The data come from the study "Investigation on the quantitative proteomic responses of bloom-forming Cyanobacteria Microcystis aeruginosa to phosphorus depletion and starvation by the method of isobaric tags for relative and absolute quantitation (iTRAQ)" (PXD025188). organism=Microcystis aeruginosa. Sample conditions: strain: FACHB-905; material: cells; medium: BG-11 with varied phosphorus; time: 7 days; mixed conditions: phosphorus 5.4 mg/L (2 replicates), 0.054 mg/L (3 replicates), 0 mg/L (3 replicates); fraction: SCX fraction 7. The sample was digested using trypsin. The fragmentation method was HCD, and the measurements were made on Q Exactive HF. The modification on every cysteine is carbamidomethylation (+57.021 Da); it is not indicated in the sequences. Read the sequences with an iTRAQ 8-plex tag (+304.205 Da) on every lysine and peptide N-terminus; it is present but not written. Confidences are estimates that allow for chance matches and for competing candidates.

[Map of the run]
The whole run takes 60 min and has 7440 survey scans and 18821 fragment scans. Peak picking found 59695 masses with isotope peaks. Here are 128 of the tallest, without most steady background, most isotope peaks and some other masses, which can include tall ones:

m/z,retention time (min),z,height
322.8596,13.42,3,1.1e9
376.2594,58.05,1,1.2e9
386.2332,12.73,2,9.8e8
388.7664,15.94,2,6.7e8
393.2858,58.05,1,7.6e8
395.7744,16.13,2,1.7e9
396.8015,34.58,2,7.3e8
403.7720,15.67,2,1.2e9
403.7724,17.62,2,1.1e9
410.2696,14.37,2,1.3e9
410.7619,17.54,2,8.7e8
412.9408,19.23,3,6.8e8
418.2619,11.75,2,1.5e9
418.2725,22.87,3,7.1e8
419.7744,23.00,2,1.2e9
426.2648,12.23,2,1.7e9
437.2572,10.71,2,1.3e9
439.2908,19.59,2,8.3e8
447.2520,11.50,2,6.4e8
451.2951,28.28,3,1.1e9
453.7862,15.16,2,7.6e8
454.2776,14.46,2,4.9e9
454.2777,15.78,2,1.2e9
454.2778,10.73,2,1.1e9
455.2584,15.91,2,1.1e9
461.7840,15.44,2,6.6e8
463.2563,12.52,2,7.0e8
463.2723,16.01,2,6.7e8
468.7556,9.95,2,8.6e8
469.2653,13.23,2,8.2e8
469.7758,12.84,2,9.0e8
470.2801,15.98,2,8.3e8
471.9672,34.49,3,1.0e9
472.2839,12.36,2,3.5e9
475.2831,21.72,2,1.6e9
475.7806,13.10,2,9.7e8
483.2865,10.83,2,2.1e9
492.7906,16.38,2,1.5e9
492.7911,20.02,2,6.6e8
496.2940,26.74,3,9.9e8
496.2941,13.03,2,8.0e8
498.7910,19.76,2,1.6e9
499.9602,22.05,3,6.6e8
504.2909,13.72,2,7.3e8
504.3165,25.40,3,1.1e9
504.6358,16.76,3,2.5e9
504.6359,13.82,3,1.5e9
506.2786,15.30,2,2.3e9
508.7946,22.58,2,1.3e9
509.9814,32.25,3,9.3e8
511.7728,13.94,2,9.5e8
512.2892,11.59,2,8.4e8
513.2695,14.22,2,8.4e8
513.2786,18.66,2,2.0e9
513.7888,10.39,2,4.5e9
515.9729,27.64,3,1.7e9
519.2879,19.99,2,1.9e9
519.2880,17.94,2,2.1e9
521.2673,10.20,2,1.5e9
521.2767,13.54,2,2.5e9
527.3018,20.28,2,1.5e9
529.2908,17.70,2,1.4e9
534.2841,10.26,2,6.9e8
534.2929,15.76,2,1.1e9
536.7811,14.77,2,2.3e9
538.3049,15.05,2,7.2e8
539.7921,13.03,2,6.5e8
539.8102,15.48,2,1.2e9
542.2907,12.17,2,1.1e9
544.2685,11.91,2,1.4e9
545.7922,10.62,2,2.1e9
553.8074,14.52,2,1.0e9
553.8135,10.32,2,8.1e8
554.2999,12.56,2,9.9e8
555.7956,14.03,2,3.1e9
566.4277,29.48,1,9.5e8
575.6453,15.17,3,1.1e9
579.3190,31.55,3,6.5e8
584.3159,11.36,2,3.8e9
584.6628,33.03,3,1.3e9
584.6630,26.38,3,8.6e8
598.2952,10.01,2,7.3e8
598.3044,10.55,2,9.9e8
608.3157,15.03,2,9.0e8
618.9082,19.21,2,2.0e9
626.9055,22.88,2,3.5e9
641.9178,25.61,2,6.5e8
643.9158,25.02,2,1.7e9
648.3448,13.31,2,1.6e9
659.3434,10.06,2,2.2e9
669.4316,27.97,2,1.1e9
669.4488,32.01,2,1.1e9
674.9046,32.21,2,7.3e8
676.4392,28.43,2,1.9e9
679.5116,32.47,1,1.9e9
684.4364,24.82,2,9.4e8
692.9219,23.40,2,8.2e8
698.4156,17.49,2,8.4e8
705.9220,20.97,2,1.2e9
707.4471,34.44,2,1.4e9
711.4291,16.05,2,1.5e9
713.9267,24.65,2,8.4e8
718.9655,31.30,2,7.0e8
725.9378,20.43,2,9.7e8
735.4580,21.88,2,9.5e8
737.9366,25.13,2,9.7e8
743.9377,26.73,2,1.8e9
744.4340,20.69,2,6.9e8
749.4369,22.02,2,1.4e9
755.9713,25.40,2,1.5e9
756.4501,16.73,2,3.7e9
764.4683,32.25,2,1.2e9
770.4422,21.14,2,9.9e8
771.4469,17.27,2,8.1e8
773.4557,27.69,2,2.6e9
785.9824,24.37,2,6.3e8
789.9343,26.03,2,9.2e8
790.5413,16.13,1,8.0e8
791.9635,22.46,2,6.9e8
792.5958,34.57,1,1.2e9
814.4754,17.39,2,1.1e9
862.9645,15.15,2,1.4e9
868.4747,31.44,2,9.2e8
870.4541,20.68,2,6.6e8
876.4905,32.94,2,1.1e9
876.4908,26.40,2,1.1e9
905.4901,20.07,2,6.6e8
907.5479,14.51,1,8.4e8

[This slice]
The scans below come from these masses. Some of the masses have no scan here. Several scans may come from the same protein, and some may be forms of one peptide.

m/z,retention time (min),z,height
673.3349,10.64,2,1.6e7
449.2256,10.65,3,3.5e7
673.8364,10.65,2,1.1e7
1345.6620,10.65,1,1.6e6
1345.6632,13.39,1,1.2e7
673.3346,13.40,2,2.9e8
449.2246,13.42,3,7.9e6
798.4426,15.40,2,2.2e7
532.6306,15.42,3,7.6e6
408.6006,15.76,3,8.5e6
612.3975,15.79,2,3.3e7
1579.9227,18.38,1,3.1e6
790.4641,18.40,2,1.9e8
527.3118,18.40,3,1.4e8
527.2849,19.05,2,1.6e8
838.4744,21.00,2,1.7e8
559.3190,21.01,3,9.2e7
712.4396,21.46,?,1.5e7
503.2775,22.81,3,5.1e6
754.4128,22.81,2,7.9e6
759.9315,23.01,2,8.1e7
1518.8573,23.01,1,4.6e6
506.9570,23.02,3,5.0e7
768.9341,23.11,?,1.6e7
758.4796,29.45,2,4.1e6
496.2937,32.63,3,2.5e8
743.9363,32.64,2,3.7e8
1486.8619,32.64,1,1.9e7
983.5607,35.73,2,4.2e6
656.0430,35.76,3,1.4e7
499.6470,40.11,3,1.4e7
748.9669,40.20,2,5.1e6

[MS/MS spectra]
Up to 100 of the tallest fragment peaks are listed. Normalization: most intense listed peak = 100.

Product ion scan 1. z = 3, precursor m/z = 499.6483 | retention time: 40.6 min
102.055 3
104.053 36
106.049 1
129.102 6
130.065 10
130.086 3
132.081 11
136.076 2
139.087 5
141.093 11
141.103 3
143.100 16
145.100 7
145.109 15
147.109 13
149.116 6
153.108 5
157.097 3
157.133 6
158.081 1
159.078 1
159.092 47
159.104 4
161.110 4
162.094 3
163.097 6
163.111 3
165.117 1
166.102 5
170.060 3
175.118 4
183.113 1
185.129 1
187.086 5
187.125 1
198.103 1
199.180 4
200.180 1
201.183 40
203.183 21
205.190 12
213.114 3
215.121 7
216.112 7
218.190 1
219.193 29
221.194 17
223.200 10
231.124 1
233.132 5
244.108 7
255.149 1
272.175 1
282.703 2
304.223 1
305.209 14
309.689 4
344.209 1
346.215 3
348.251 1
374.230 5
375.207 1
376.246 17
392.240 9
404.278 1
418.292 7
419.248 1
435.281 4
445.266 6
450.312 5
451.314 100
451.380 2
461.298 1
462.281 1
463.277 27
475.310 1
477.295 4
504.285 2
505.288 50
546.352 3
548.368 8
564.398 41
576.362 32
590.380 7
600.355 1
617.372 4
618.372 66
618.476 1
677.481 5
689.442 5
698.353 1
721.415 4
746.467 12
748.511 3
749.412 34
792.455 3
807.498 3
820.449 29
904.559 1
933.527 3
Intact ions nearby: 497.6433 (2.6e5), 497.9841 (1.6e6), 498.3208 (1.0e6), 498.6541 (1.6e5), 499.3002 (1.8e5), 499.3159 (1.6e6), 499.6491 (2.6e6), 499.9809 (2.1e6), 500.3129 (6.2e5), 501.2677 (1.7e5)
ID: AELMAILK
Est. probability: 0.99
Source protein: SLH domain-containing protein (MAE_43600, B0JSM4)
Interpreted peaks:
- y1, 451.314
- y2, 564.398
- y2(2+), 282.703
- y3, 677.481
- y4, 748.511
- b1, 376.246
- b2, 505.288
- b3, 618.372
- b4, 749.412
- b5, 820.449
- b6, 933.527
- b3-H2O, 600.355
- a1, 348.251
- a2, 477.295
- a3, 590.380
- a4, 721.415
- a5, 792.455
- immonium E, 102.055
- immonium M, 104.053
- tag ion, 305.209

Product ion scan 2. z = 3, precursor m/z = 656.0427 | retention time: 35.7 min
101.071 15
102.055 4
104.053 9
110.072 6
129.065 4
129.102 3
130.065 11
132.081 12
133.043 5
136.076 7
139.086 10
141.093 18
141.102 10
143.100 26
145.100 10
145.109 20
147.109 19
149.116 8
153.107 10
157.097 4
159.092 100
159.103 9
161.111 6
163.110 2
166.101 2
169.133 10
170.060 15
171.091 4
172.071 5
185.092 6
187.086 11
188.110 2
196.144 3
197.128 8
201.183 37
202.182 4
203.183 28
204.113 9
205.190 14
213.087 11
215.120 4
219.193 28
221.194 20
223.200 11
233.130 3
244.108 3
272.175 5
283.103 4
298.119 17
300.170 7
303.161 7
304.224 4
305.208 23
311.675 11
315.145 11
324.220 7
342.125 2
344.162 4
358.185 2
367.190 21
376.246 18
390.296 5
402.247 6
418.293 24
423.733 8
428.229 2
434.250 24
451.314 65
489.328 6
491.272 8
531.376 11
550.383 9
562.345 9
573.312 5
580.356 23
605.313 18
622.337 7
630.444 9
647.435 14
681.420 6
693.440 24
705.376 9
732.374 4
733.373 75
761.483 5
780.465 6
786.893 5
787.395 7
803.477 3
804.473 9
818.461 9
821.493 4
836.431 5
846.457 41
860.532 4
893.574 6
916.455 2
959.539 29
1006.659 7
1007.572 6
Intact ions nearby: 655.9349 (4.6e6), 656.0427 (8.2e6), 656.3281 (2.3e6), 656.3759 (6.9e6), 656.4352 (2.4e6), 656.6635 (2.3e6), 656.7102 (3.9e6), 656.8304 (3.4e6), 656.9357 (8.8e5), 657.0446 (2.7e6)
ID: EGNQILWQLEK
Est. probability: 0.99
Source protein: Uncharacterized protein (MAE_28340, B0JJL4)
Interpreted peaks:
- y1, 451.314
- y2, 580.356
- y3, 693.440
- y4, 821.493
- y5, 1007.572
- b1, 434.250
- b2, 491.272
- b3, 605.313
- b4, 733.373
- b5, 846.457
- b6, 959.539
- y2-H2O, 562.345
- y4-H2O, 803.477
- y4-NH3, 804.473
- y4-H2O(2+), 402.247
- a4, 705.376
- a5, 818.461
- immonium Q, 101.071
- immonium E, 102.055
- immonium W, 159.092
- tag ion, 305.208

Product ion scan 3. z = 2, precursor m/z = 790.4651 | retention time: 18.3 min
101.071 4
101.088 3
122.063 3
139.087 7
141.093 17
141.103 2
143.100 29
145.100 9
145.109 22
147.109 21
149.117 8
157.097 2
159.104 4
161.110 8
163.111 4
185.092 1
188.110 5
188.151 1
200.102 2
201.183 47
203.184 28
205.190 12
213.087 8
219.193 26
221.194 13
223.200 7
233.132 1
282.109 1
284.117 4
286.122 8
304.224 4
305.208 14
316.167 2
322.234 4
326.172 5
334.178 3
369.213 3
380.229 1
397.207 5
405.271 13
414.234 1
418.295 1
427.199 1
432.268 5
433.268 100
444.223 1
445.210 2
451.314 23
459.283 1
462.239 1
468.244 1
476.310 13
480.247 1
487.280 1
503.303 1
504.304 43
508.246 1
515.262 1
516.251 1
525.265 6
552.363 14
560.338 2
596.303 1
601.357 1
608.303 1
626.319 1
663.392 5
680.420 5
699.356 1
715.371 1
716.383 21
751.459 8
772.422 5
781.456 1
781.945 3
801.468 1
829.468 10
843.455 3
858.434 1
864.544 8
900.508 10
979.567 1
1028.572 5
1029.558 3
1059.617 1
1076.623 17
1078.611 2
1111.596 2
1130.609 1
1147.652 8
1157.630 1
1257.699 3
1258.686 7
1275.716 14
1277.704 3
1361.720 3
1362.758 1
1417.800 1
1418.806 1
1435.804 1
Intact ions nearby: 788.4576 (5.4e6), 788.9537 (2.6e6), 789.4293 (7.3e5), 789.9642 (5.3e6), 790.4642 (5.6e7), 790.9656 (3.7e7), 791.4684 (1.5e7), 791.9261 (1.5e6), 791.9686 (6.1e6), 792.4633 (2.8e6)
ID: QAPDLAQTK
Est. probability: 0.99
Source protein: SLH domain-containing protein (MAE_43600, B0JSM4)
Interpreted peaks:
- y1, 451.314
- y2, 552.363
- y3, 680.420
- y4, 751.459
- y5, 864.544
- y6, 979.567
- y7, 1076.623
- y8, 1147.652
- b1, 433.268
- b2, 504.304
- b3, 601.357
- b4, 716.383
- b5, 829.468
- b6, 900.508
- b7, 1028.572
- y3-NH3, 663.392
- b2-NH3, 487.280
- b4-NH3, 699.356
- b8-H2O, 1111.596
- a1, 405.271
- a2, 476.310
- a5, 801.468
- parent-H2O(2+), 781.456
- parent-NH3(2+), 781.945
- PD-CO internal, 185.092
- AQ internal, 200.102
- PD internal, 213.087
- APDL internal, 397.207
- LAQT internal, 414.234
- PDLAQ internal, 525.265
- immonium Q, 101.071
- tag ion, 305.208

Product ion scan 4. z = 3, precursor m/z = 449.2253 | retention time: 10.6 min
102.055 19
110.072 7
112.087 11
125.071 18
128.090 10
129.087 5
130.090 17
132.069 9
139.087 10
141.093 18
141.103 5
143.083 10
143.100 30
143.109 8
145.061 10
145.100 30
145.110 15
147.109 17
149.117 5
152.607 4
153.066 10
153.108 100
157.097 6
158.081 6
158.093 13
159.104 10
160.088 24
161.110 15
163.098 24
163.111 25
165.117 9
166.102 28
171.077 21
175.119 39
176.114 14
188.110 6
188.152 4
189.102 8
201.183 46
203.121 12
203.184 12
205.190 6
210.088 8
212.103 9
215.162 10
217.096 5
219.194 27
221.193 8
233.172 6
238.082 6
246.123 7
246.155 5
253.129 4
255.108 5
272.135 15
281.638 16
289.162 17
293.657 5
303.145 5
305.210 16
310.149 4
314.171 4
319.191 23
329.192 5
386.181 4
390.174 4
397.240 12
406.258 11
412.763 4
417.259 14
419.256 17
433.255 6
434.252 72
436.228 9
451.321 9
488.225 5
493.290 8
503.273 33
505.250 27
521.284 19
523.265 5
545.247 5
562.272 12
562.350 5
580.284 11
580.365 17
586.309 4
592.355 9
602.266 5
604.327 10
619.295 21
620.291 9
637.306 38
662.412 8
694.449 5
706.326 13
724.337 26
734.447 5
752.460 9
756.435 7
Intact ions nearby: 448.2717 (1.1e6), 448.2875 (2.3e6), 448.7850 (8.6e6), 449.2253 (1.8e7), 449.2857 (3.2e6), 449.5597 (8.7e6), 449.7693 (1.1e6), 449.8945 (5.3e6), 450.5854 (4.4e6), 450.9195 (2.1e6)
ID: ESTSGGSFNR
Est. probability: 0.99
Source protein: Lipoprotein (MAE_45790, B0JUF3)
Interpreted peaks:
- y1, 175.119
- y2, 289.162
- y3, 436.228
- y4, 523.265
- y5, 580.284
- y6, 637.306
- y7, 724.337
- b1, 434.252
- b2, 521.284
- y1-NH3, 158.093
- y2-NH3, 272.135
- y4-H2O, 505.250
- y4-H2O(2+), 253.129
- y5-H2O, 562.272
- y5-H2O(2+), 281.638
- y6-H2O, 619.295
- y6-H2O(2+), 310.149
- y7-H2O, 706.326
- b2-H2O, 503.273
- b3-H2O, 604.327
- a1, 406.258
- a2, 493.290
- immonium E, 102.055
- immonium R-NH3, 112.087

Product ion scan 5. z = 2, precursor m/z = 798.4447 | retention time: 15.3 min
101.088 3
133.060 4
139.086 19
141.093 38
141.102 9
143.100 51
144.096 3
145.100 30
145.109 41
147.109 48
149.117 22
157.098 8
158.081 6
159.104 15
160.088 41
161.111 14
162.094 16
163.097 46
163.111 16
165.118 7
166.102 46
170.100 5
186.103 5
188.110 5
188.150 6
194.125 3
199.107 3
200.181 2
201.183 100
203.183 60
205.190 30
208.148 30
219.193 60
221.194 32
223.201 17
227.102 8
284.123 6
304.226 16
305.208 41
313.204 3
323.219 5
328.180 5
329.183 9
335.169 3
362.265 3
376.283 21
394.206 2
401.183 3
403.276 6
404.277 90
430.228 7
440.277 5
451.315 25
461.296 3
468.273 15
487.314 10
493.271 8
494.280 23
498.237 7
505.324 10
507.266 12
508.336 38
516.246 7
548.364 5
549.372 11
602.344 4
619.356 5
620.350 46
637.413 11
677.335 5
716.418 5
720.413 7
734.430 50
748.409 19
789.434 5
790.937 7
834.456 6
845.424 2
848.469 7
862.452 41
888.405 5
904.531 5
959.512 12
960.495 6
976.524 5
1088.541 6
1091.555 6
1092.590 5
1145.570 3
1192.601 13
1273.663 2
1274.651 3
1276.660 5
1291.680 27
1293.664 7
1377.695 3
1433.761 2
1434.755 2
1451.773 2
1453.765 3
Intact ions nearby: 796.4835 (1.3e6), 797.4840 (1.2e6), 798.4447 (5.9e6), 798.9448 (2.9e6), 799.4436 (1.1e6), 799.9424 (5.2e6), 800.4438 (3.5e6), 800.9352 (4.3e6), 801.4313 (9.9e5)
ID: VTDQNPEGK
Est. probability: 0.99
Source protein: Chaperone protein ClpB (clpB1, B0JKF2)
Interpreted peaks:
- y1, 451.315
- y2, 508.336
- y4, 734.430
- y5, 848.469
- y6, 976.524
- y7, 1091.555
- y8, 1192.601
- b1, 404.277
- b2, 505.324
- b3, 620.350
- b4, 748.409
- b5, 862.452
- b7, 1088.541
- b8, 1145.570
- y4-H2O, 716.418
- b2-H2O, 487.314
- b3-H2O, 602.344
- b5-NH3, 845.424
- a1, 376.283
- a4, 720.413
- a5, 834.456
- parent-H2O(2+), 789.434
- PEG internal, 284.123
- tag ion, 305.208

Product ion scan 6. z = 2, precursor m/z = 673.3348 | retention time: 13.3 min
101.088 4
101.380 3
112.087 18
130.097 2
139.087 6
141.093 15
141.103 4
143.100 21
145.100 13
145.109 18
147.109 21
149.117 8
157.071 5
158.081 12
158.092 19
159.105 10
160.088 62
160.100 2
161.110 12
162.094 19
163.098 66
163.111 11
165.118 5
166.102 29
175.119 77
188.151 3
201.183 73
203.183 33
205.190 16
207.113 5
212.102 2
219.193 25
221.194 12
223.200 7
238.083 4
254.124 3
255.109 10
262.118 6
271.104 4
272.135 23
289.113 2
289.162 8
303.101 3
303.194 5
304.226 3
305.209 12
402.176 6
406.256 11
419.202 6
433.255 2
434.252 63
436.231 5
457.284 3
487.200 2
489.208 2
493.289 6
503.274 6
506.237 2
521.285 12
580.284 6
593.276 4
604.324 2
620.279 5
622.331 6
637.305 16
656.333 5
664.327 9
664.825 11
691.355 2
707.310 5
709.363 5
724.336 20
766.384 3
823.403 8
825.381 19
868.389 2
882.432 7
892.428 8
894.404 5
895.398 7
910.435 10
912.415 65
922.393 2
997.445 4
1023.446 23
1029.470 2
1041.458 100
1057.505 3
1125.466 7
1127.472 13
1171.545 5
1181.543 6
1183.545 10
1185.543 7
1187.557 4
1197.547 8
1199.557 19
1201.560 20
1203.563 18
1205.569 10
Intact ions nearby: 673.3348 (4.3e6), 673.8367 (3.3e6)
Same neutral mass as scan 4, at another charge, but 3 min later. Recurring here: scan 4's b1, b2, y1, y2, y3, y5, y6 and y7.
ID: ESTSGGSFNR
Est. probability: 0.99
Source protein: Lipoprotein (MAE_45790, B0JUF3)
Interpreted peaks:
- y1, 175.119
- y2, 289.162
- y3, 436.231
- y5, 580.284
- y6, 637.305
- y7, 724.336
- y8, 825.381
- y9, 912.415
- b1, 434.252
- b2, 521.285
- b3, 622.331
- b4, 709.363
- b5, 766.384
- b6, 823.403
- b7, 910.435
- b8, 1057.505
- b9, 1171.545
- y1-NH3, 158.092
- y2-NH3, 272.135
- y3-NH3, 419.202
- y4-NH3, 506.237
- y6-NH3, 620.279
- y7-NH3, 707.310
- y9-H2O, 894.404
- y9-NH3, 895.398
- b2-H2O, 503.274
- b3-H2O, 604.324
- b4-H2O, 691.355
- b7-H2O, 892.428
- a1, 406.256
- a2, 493.289
- parent-H2O(2+), 664.327
- parent-NH3(2+), 664.825
- SGGS internal, 289.113
- immonium R-NH3, 112.087
- tag ion, 305.209

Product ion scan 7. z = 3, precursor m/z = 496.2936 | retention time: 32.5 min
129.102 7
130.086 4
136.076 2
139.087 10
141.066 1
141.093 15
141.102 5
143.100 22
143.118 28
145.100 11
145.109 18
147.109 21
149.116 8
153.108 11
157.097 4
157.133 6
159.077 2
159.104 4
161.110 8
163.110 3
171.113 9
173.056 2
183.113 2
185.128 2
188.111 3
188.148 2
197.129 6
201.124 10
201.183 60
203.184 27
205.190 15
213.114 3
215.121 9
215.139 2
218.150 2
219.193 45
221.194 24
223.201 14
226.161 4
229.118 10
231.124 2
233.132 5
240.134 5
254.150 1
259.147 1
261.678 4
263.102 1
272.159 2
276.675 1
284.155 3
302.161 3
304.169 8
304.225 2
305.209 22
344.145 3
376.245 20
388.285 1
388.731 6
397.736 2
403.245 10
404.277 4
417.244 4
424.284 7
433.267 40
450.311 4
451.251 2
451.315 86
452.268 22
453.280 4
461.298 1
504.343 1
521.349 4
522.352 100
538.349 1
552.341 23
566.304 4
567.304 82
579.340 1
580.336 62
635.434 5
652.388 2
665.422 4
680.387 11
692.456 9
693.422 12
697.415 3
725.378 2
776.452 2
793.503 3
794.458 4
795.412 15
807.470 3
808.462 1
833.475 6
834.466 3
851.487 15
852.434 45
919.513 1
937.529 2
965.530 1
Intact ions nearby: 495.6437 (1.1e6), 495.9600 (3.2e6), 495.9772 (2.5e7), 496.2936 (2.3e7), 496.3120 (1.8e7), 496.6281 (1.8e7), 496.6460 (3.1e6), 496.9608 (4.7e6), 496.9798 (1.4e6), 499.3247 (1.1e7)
ID: FDLDGLAK
Est. probability: 0.99
Source protein: Lipoprotein (MAE_45790, B0JUF3)
Interpreted peaks:
- y1, 451.315
- y1(2+), 226.161
- y2, 522.352
- y2(2+), 261.678
- y3, 635.434
- y4, 692.456
- b2, 567.304
- b3, 680.387
- b4, 795.412
- b5, 852.434
- y2-H2O, 504.343
- y6-NH3(2+), 452.268
- a1, 424.284
- a3, 652.388
- DLD internal, 344.145
- tag ion, 305.209

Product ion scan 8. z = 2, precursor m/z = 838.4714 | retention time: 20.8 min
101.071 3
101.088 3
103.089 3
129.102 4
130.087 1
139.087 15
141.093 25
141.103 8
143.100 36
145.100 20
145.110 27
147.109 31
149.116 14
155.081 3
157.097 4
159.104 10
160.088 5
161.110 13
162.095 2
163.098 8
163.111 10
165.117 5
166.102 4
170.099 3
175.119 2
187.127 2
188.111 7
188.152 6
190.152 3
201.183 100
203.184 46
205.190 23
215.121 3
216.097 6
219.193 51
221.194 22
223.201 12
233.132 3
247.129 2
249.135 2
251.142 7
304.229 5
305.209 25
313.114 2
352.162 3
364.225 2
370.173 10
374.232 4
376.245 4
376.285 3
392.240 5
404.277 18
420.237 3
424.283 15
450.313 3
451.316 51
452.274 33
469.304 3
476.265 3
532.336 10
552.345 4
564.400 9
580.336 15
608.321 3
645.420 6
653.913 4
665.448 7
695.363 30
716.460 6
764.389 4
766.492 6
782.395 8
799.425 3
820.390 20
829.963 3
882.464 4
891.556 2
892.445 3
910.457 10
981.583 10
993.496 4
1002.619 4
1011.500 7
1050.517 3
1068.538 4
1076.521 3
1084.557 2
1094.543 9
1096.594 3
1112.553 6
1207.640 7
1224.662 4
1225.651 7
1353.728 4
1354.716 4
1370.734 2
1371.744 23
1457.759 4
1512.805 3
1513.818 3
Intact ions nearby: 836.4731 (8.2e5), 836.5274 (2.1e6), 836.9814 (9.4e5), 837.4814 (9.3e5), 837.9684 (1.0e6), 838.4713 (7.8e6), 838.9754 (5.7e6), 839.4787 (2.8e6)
ID: FQDSQTTIK
Est. probability: 0.99
Source protein: Lipoprotein (MAE_45790, B0JUF3)
Interpreted peaks:
- y1, 451.316
- y2, 564.400
- y3, 665.448
- y4, 766.492
- y6, 981.583
- y8, 1224.662
- b1, 452.274
- b2, 580.336
- b3, 695.363
- b4, 782.395
- b5, 910.457
- b6, 1011.500
- b7, 1112.553
- b4-H2O, 764.389
- b5-H2O, 892.445
- b6-H2O, 993.496
- b7-H2O, 1094.543
- a1, 424.283
- a2, 552.345
- a5, 882.464
- a7, 1084.557
- parent-NH3(2+), 829.963
- immonium Q, 101.071
- tag ion, 305.209

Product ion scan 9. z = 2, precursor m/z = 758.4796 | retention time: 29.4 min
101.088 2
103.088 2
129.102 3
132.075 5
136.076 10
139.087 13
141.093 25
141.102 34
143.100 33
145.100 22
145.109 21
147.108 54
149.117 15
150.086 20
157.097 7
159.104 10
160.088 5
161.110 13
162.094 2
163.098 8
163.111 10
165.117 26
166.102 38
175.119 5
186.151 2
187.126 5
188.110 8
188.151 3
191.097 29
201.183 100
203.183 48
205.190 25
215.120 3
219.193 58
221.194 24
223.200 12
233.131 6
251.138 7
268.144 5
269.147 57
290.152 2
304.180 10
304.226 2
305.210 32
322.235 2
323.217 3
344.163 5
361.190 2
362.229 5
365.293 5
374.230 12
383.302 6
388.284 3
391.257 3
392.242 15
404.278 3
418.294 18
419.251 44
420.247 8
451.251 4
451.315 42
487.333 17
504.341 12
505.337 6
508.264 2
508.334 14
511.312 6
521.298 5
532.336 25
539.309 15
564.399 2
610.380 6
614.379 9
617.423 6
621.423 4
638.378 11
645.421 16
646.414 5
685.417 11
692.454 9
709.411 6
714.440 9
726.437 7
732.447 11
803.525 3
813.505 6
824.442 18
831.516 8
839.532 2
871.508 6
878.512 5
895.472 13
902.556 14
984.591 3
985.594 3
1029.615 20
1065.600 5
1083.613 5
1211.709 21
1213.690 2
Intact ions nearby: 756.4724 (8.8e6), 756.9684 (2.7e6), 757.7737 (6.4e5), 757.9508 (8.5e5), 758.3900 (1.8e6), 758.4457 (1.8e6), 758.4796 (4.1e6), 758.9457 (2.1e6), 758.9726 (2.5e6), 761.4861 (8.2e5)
ID: unknown

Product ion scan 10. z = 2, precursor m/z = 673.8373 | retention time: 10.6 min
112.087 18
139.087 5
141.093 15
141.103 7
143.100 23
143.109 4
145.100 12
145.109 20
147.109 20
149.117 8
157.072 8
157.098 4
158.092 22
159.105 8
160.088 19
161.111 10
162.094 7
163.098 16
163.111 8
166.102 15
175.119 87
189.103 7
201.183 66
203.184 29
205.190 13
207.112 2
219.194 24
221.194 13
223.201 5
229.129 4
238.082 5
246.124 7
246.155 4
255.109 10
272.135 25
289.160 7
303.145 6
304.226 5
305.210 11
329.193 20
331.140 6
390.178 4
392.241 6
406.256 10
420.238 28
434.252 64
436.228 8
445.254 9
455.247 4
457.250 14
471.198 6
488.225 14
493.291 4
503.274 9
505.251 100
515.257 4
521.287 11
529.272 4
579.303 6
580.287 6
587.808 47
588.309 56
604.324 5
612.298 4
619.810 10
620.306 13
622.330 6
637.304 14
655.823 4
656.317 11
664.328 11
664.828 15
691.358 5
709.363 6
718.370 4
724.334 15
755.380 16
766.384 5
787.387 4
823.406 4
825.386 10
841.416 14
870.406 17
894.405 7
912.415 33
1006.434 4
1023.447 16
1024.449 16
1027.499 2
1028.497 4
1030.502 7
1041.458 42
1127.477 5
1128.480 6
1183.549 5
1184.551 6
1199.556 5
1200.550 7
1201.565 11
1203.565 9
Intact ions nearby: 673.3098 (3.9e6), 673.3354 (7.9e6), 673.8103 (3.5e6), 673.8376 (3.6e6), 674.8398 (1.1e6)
ID: ESTSGGSFNR with an M+1 precursor
Est. probability: 0.99
Source protein: Lipoprotein (MAE_45790, B0JUF3)
Interpreted peaks:
- y1, 175.119
- y2, 289.160
- y3, 436.228
- y5, 580.287
- y6, 637.304
- y7, 724.334
- y8, 825.386
- y9, 912.415
- b1, 434.252
- b2, 521.287
- b3, 622.330
- b4, 709.363
- b5, 766.384
- b6, 823.406
- y1-NH3, 158.092
- y2-NH3, 272.135
- y4-H2O, 505.251
- y9-H2O, 894.405
- b2-H2O, 503.274
- b3-H2O, 604.324
- b4-H2O, 691.358
- a1, 406.256
- a2, 493.291
- parent-H2O(2+), 664.328
- parent-NH3(2+), 664.828
- immonium R-NH3, 112.087
- tag ion, 305.210

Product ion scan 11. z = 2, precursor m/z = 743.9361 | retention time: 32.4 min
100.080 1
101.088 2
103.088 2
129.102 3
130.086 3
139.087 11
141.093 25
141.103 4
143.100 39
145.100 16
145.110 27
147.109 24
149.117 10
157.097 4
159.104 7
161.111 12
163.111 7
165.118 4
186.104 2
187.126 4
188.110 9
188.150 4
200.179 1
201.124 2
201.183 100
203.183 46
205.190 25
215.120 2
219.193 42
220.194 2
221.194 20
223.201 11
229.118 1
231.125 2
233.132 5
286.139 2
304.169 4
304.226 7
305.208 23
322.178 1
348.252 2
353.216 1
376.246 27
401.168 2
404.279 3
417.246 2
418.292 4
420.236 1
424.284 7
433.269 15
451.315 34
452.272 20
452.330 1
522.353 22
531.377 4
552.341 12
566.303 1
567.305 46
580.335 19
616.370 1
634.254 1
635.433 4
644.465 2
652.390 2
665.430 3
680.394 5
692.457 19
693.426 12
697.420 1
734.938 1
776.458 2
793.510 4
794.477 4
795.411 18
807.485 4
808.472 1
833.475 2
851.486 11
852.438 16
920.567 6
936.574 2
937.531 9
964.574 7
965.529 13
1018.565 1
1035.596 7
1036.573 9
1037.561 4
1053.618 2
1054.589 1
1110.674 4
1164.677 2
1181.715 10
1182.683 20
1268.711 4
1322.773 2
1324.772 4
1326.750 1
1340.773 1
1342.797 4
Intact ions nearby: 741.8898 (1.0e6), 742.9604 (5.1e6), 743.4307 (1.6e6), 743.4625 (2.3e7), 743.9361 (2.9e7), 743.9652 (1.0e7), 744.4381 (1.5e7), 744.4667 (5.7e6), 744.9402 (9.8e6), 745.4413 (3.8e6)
Same neutral mass as scan 7, in a different charge state and at about the same time. The peaks in common include that scan's b2, b3, b4, b5, y1, y2, y3 and y4.
ID: FDLDGLAK
Est. probability: 0.99
Source protein: Lipoprotein (MAE_45790, B0JUF3)
Interpreted peaks:
- y1, 451.315
- y2, 522.353
- y3, 635.433
- y4, 692.457
- y5, 807.485
- y6, 920.567
- y7, 1035.596
- b1, 452.272
- b2, 567.305
- b3, 680.394
- b4, 795.411
- b5, 852.438
- b6, 965.529
- a1, 424.284
- a3, 652.390
- a6, 937.531
- parent-H2O(2+), 734.938
- LDG internal, 286.139

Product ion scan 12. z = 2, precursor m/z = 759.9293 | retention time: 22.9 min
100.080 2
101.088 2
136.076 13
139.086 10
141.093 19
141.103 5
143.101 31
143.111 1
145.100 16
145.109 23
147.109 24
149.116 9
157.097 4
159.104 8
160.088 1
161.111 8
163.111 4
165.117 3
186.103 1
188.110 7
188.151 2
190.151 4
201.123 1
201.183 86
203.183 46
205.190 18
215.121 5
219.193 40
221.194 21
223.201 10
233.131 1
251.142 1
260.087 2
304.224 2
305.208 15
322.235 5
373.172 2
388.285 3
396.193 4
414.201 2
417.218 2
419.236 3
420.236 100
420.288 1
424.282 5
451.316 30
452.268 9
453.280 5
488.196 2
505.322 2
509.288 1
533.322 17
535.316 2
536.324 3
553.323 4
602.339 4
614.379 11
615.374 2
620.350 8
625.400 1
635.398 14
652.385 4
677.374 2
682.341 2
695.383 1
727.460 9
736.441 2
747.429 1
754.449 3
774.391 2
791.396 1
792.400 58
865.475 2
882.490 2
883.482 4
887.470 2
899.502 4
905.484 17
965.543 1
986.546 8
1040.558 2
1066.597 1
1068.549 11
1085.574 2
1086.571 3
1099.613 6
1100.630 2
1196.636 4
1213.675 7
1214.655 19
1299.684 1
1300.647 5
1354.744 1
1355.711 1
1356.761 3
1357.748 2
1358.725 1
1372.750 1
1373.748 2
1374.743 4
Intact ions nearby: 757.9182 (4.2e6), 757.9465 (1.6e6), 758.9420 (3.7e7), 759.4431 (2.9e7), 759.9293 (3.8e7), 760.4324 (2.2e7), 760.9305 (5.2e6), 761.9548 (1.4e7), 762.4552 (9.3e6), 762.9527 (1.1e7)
ID: DISGDIYK
Est. probability: 0.99
Source protein: SLH domain-containing protein (MAE_43600, B0JSM4)
Interpreted peaks:
- y1, 451.316
- y2, 614.379
- y3, 727.460
- y5, 899.502
- y6, 986.546
- y7, 1099.613
- b1, 420.236
- b2, 533.322
- b3, 620.350
- b4, 677.374
- b5, 792.400
- b6, 905.484
- b7, 1068.549
- y5-NH3, 882.490
- b3-H2O, 602.339
- b5-H2O, 774.391
- b6-H2O, 887.470
- a2, 505.322
- a7, 1040.558
- SGD internal, 260.087
- ISGD internal, 373.172
- immonium Y, 136.076

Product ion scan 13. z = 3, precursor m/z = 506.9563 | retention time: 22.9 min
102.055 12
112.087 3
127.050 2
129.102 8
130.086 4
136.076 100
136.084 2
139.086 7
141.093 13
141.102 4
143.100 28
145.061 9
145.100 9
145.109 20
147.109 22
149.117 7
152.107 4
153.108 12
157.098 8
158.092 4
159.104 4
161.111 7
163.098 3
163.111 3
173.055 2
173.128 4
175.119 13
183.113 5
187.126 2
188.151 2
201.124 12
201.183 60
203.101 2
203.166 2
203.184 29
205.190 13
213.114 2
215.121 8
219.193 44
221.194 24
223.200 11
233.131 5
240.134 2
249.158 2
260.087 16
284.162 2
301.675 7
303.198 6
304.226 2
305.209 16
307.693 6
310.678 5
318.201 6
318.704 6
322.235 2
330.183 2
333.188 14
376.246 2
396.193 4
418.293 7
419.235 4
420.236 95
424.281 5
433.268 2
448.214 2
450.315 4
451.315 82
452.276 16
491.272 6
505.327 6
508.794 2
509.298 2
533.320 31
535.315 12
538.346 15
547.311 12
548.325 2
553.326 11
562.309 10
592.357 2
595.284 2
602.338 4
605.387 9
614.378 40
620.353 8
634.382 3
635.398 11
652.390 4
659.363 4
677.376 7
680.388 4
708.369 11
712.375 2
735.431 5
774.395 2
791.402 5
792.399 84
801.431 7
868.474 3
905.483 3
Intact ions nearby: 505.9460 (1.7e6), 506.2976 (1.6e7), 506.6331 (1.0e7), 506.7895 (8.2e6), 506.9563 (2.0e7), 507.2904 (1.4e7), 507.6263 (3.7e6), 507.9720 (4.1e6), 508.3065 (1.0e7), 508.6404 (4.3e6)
The same neutral mass as scan 12, at another charge and at about the same time. Recurring here: that scan's b1, b2, b3, b4, b5, b6, y1 and y2.
ID: DISGDIYK
Est. probability: 0.99
Source protein: SLH domain-containing protein (MAE_43600, B0JSM4)
Interpreted peaks:
- y1, 451.315
- y2, 614.378
- y2(2+), 307.693
- b1, 420.236
- b2, 533.320
- b3, 620.353
- b4, 677.376
- b5, 792.399
- b6, 905.483
- b3-H2O, 602.338
- b4-H2O, 659.363
- b5-H2O, 774.395
- a2, 505.327
- a3, 592.357
- SG-H2O internal, 127.050
- SG internal, 145.061
- GD internal, 173.055
- IS-CO internal, 173.128
- IS-H2O internal, 183.113
- IS internal, 201.124
- SGD internal, 260.087
- immonium Y, 136.076
- tag ion, 305.209

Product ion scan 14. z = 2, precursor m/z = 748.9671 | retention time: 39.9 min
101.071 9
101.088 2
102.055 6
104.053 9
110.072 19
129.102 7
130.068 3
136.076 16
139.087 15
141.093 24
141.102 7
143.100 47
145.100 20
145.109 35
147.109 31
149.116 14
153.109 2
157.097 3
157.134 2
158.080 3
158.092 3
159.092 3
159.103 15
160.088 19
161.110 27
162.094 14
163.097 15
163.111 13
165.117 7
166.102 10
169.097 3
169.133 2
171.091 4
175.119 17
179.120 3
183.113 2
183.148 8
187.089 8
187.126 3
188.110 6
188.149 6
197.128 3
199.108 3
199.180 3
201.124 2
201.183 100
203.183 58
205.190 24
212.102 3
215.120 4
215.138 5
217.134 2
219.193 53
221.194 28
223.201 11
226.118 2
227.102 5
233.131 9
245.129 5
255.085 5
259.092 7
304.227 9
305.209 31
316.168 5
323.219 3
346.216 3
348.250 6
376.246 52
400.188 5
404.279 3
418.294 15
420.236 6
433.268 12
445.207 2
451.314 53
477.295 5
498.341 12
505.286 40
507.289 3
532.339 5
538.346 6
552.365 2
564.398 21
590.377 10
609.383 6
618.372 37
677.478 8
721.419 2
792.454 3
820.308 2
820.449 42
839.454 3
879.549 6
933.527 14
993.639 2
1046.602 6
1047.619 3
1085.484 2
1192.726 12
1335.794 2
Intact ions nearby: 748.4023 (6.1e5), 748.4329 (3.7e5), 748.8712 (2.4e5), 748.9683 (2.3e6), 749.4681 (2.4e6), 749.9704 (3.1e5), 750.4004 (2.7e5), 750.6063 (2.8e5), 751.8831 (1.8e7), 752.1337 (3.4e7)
The same neutral mass as scan 1, in a different charge state. The peaks in common include scan 1's b1, b2, b3, b5, b6, y1, y2 and y3.
ID: AELMAILK
Est. probability: 0.95
Source protein: SLH domain-containing protein (MAE_43600, B0JSM4)
Interpreted peaks:
- y1, 451.314
- y2, 564.398
- y3, 677.478
- y5, 879.549
- b1, 376.246
- b2, 505.286
- b3, 618.372
- b5, 820.449
- b6, 933.527
- b7, 1046.602
- a1, 348.250
- a2, 477.295
- a3, 590.377
- a5, 792.454
- LMA internal, 316.168
- ELMA internal, 445.207
- immonium E, 102.055
- immonium M, 104.053
- tag ion, 305.209

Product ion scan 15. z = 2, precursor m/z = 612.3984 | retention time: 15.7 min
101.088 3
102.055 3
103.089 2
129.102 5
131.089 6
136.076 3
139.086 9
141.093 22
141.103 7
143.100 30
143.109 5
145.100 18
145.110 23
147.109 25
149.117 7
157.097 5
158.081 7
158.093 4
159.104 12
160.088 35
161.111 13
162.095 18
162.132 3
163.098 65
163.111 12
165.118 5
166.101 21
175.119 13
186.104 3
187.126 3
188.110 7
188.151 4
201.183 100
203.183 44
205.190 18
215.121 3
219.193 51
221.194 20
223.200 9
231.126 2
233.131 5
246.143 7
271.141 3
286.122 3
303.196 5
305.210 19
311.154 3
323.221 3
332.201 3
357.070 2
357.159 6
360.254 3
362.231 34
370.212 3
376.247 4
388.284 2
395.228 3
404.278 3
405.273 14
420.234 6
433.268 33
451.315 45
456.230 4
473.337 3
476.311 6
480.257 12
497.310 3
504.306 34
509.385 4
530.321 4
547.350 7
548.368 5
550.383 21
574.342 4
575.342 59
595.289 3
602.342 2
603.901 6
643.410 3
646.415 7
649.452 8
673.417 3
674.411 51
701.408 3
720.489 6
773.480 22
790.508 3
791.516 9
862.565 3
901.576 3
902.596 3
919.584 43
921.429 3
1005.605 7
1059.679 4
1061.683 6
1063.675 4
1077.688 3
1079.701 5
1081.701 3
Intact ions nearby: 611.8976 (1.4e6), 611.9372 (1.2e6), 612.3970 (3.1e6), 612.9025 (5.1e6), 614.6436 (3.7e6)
ID: GAAAVVK
Est. probability: 0.99
Source protein: Lipoprotein (MAE_45790, B0JUF3)
Interpreted peaks:
- y1, 451.315
- y2, 550.383
- y3, 649.452
- y4, 720.489
- y6, 862.565
- b1, 362.231
- b2, 433.268
- b3, 504.306
- b4, 575.342
- b5, 674.411
- b6, 773.480
- a2, 405.273
- a3, 476.311
- a4, 547.350
- a5, 646.415
- tag ion, 305.210

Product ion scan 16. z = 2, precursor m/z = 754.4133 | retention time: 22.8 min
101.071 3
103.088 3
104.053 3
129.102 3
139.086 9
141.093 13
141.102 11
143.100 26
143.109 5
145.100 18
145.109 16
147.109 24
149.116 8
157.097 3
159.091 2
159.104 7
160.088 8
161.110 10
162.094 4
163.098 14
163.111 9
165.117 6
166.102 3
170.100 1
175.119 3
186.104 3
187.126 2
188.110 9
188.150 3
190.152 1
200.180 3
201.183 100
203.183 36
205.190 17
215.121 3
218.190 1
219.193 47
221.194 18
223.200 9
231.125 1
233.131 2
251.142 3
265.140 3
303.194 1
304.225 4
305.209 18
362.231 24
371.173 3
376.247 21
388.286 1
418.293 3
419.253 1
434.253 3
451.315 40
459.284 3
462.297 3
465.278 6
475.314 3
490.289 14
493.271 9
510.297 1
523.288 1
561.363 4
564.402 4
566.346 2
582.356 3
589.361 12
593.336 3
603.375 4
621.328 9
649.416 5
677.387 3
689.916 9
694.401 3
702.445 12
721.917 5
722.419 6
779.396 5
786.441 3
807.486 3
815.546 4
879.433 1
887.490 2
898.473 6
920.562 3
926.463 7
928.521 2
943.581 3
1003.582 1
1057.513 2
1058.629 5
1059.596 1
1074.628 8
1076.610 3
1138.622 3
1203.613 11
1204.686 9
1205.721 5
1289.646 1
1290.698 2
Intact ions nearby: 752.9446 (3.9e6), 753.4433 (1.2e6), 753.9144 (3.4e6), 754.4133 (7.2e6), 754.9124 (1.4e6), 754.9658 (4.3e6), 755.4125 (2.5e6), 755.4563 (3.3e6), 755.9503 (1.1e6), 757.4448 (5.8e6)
ID: GMQTGFMK
Est. probability: 0.85
Source protein: SLH domain-containing protein (MAE_43600, B0JSM4)
Interpreted peaks:
- y1, 451.315
- y2, 582.356
- y4, 786.441
- y5, 887.490
- b1, 362.231
- b2, 493.271
- b3, 621.328
- b5, 779.396
- b6, 926.463
- b7, 1057.513
- a2, 465.278
- a3, 593.336
- a6, 898.473
- immonium Q, 101.071
- immonium M, 104.053
- tag ion, 305.209

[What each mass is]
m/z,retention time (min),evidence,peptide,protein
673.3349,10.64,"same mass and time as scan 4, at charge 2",ESTSGGSFNR,Lipoprotein (B0JUF3)
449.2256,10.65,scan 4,ESTSGGSFNR,Lipoprotein (B0JUF3)
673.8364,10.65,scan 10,ESTSGGSFNR with an M+1 precursor,Lipoprotein (B0JUF3)
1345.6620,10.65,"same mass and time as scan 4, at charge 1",ESTSGGSFNR,Lipoprotein (B0JUF3)
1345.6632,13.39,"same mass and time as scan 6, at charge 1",ESTSGGSFNR,Lipoprotein (B0JUF3)
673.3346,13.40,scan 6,ESTSGGSFNR,Lipoprotein (B0JUF3)
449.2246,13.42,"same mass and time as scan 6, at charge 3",ESTSGGSFNR,Lipoprotein (B0JUF3)
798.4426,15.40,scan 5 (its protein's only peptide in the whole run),VTDQNPEGK,clpB1 (rests on one peptide)
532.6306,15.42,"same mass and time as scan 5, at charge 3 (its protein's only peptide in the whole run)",VTDQNPEGK,clpB1 (rests on one peptide)
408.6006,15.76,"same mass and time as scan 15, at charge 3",GAAAVVK,Lipoprotein (B0JUF3)
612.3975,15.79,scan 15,GAAAVVK,Lipoprotein (B0JUF3)
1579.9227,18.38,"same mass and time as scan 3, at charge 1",QAPDLAQTK,SLH domain-containing protein (B0JSM4)
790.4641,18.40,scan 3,QAPDLAQTK,SLH domain-containing protein (B0JSM4)
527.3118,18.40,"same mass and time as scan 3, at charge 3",QAPDLAQTK,SLH domain-containing protein (B0JSM4)
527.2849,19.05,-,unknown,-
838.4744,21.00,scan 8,FQDSQTTIK,Lipoprotein (B0JUF3)
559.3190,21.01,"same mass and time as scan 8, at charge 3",FQDSQTTIK,Lipoprotein (B0JUF3)
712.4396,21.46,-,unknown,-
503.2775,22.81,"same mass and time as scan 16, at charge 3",GMQTGFMK,SLH domain-containing protein (B0JSM4)
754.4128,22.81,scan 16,GMQTGFMK,SLH domain-containing protein (B0JSM4)
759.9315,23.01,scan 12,DISGDIYK,SLH domain-containing protein (B0JSM4)
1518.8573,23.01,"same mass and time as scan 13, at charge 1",DISGDIYK,SLH domain-containing protein (B0JSM4)
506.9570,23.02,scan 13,DISGDIYK,SLH domain-containing protein (B0JSM4)
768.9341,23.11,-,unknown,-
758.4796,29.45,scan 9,unknown,-
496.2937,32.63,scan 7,FDLDGLAK,Lipoprotein (B0JUF3)
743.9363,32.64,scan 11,FDLDGLAK,Lipoprotein (B0JUF3)
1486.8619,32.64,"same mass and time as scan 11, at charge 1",FDLDGLAK,Lipoprotein (B0JUF3)
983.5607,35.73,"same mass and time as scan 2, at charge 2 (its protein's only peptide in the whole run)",EGNQILWQLEK,Uncharacterized protein (B0JJL4) (rests on one peptide)
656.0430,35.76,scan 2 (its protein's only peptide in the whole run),EGNQILWQLEK,Uncharacterized protein (B0JJL4) (rests on one peptide)
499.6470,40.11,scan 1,AELMAILK,SLH domain-containing protein (B0JSM4)
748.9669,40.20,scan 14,AELMAILK,SLH domain-containing protein (B0JSM4)

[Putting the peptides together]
- Scans 1, 3, 12, 13, 14 and 16: 4 peptides of SLH domain-containing protein (MAE_43600, B0JSM4). These scans cover residues 139-146, 201-208, 305-312 and 324-332 of its 396 residues.
- Scans 4, 6, 7, 8, 10, 11 and 15: 4 peptides of Lipoprotein (MAE_45790, B0JUF3). These scans cover residues 41-57, 107-115 and 158-165 of its 167 residues.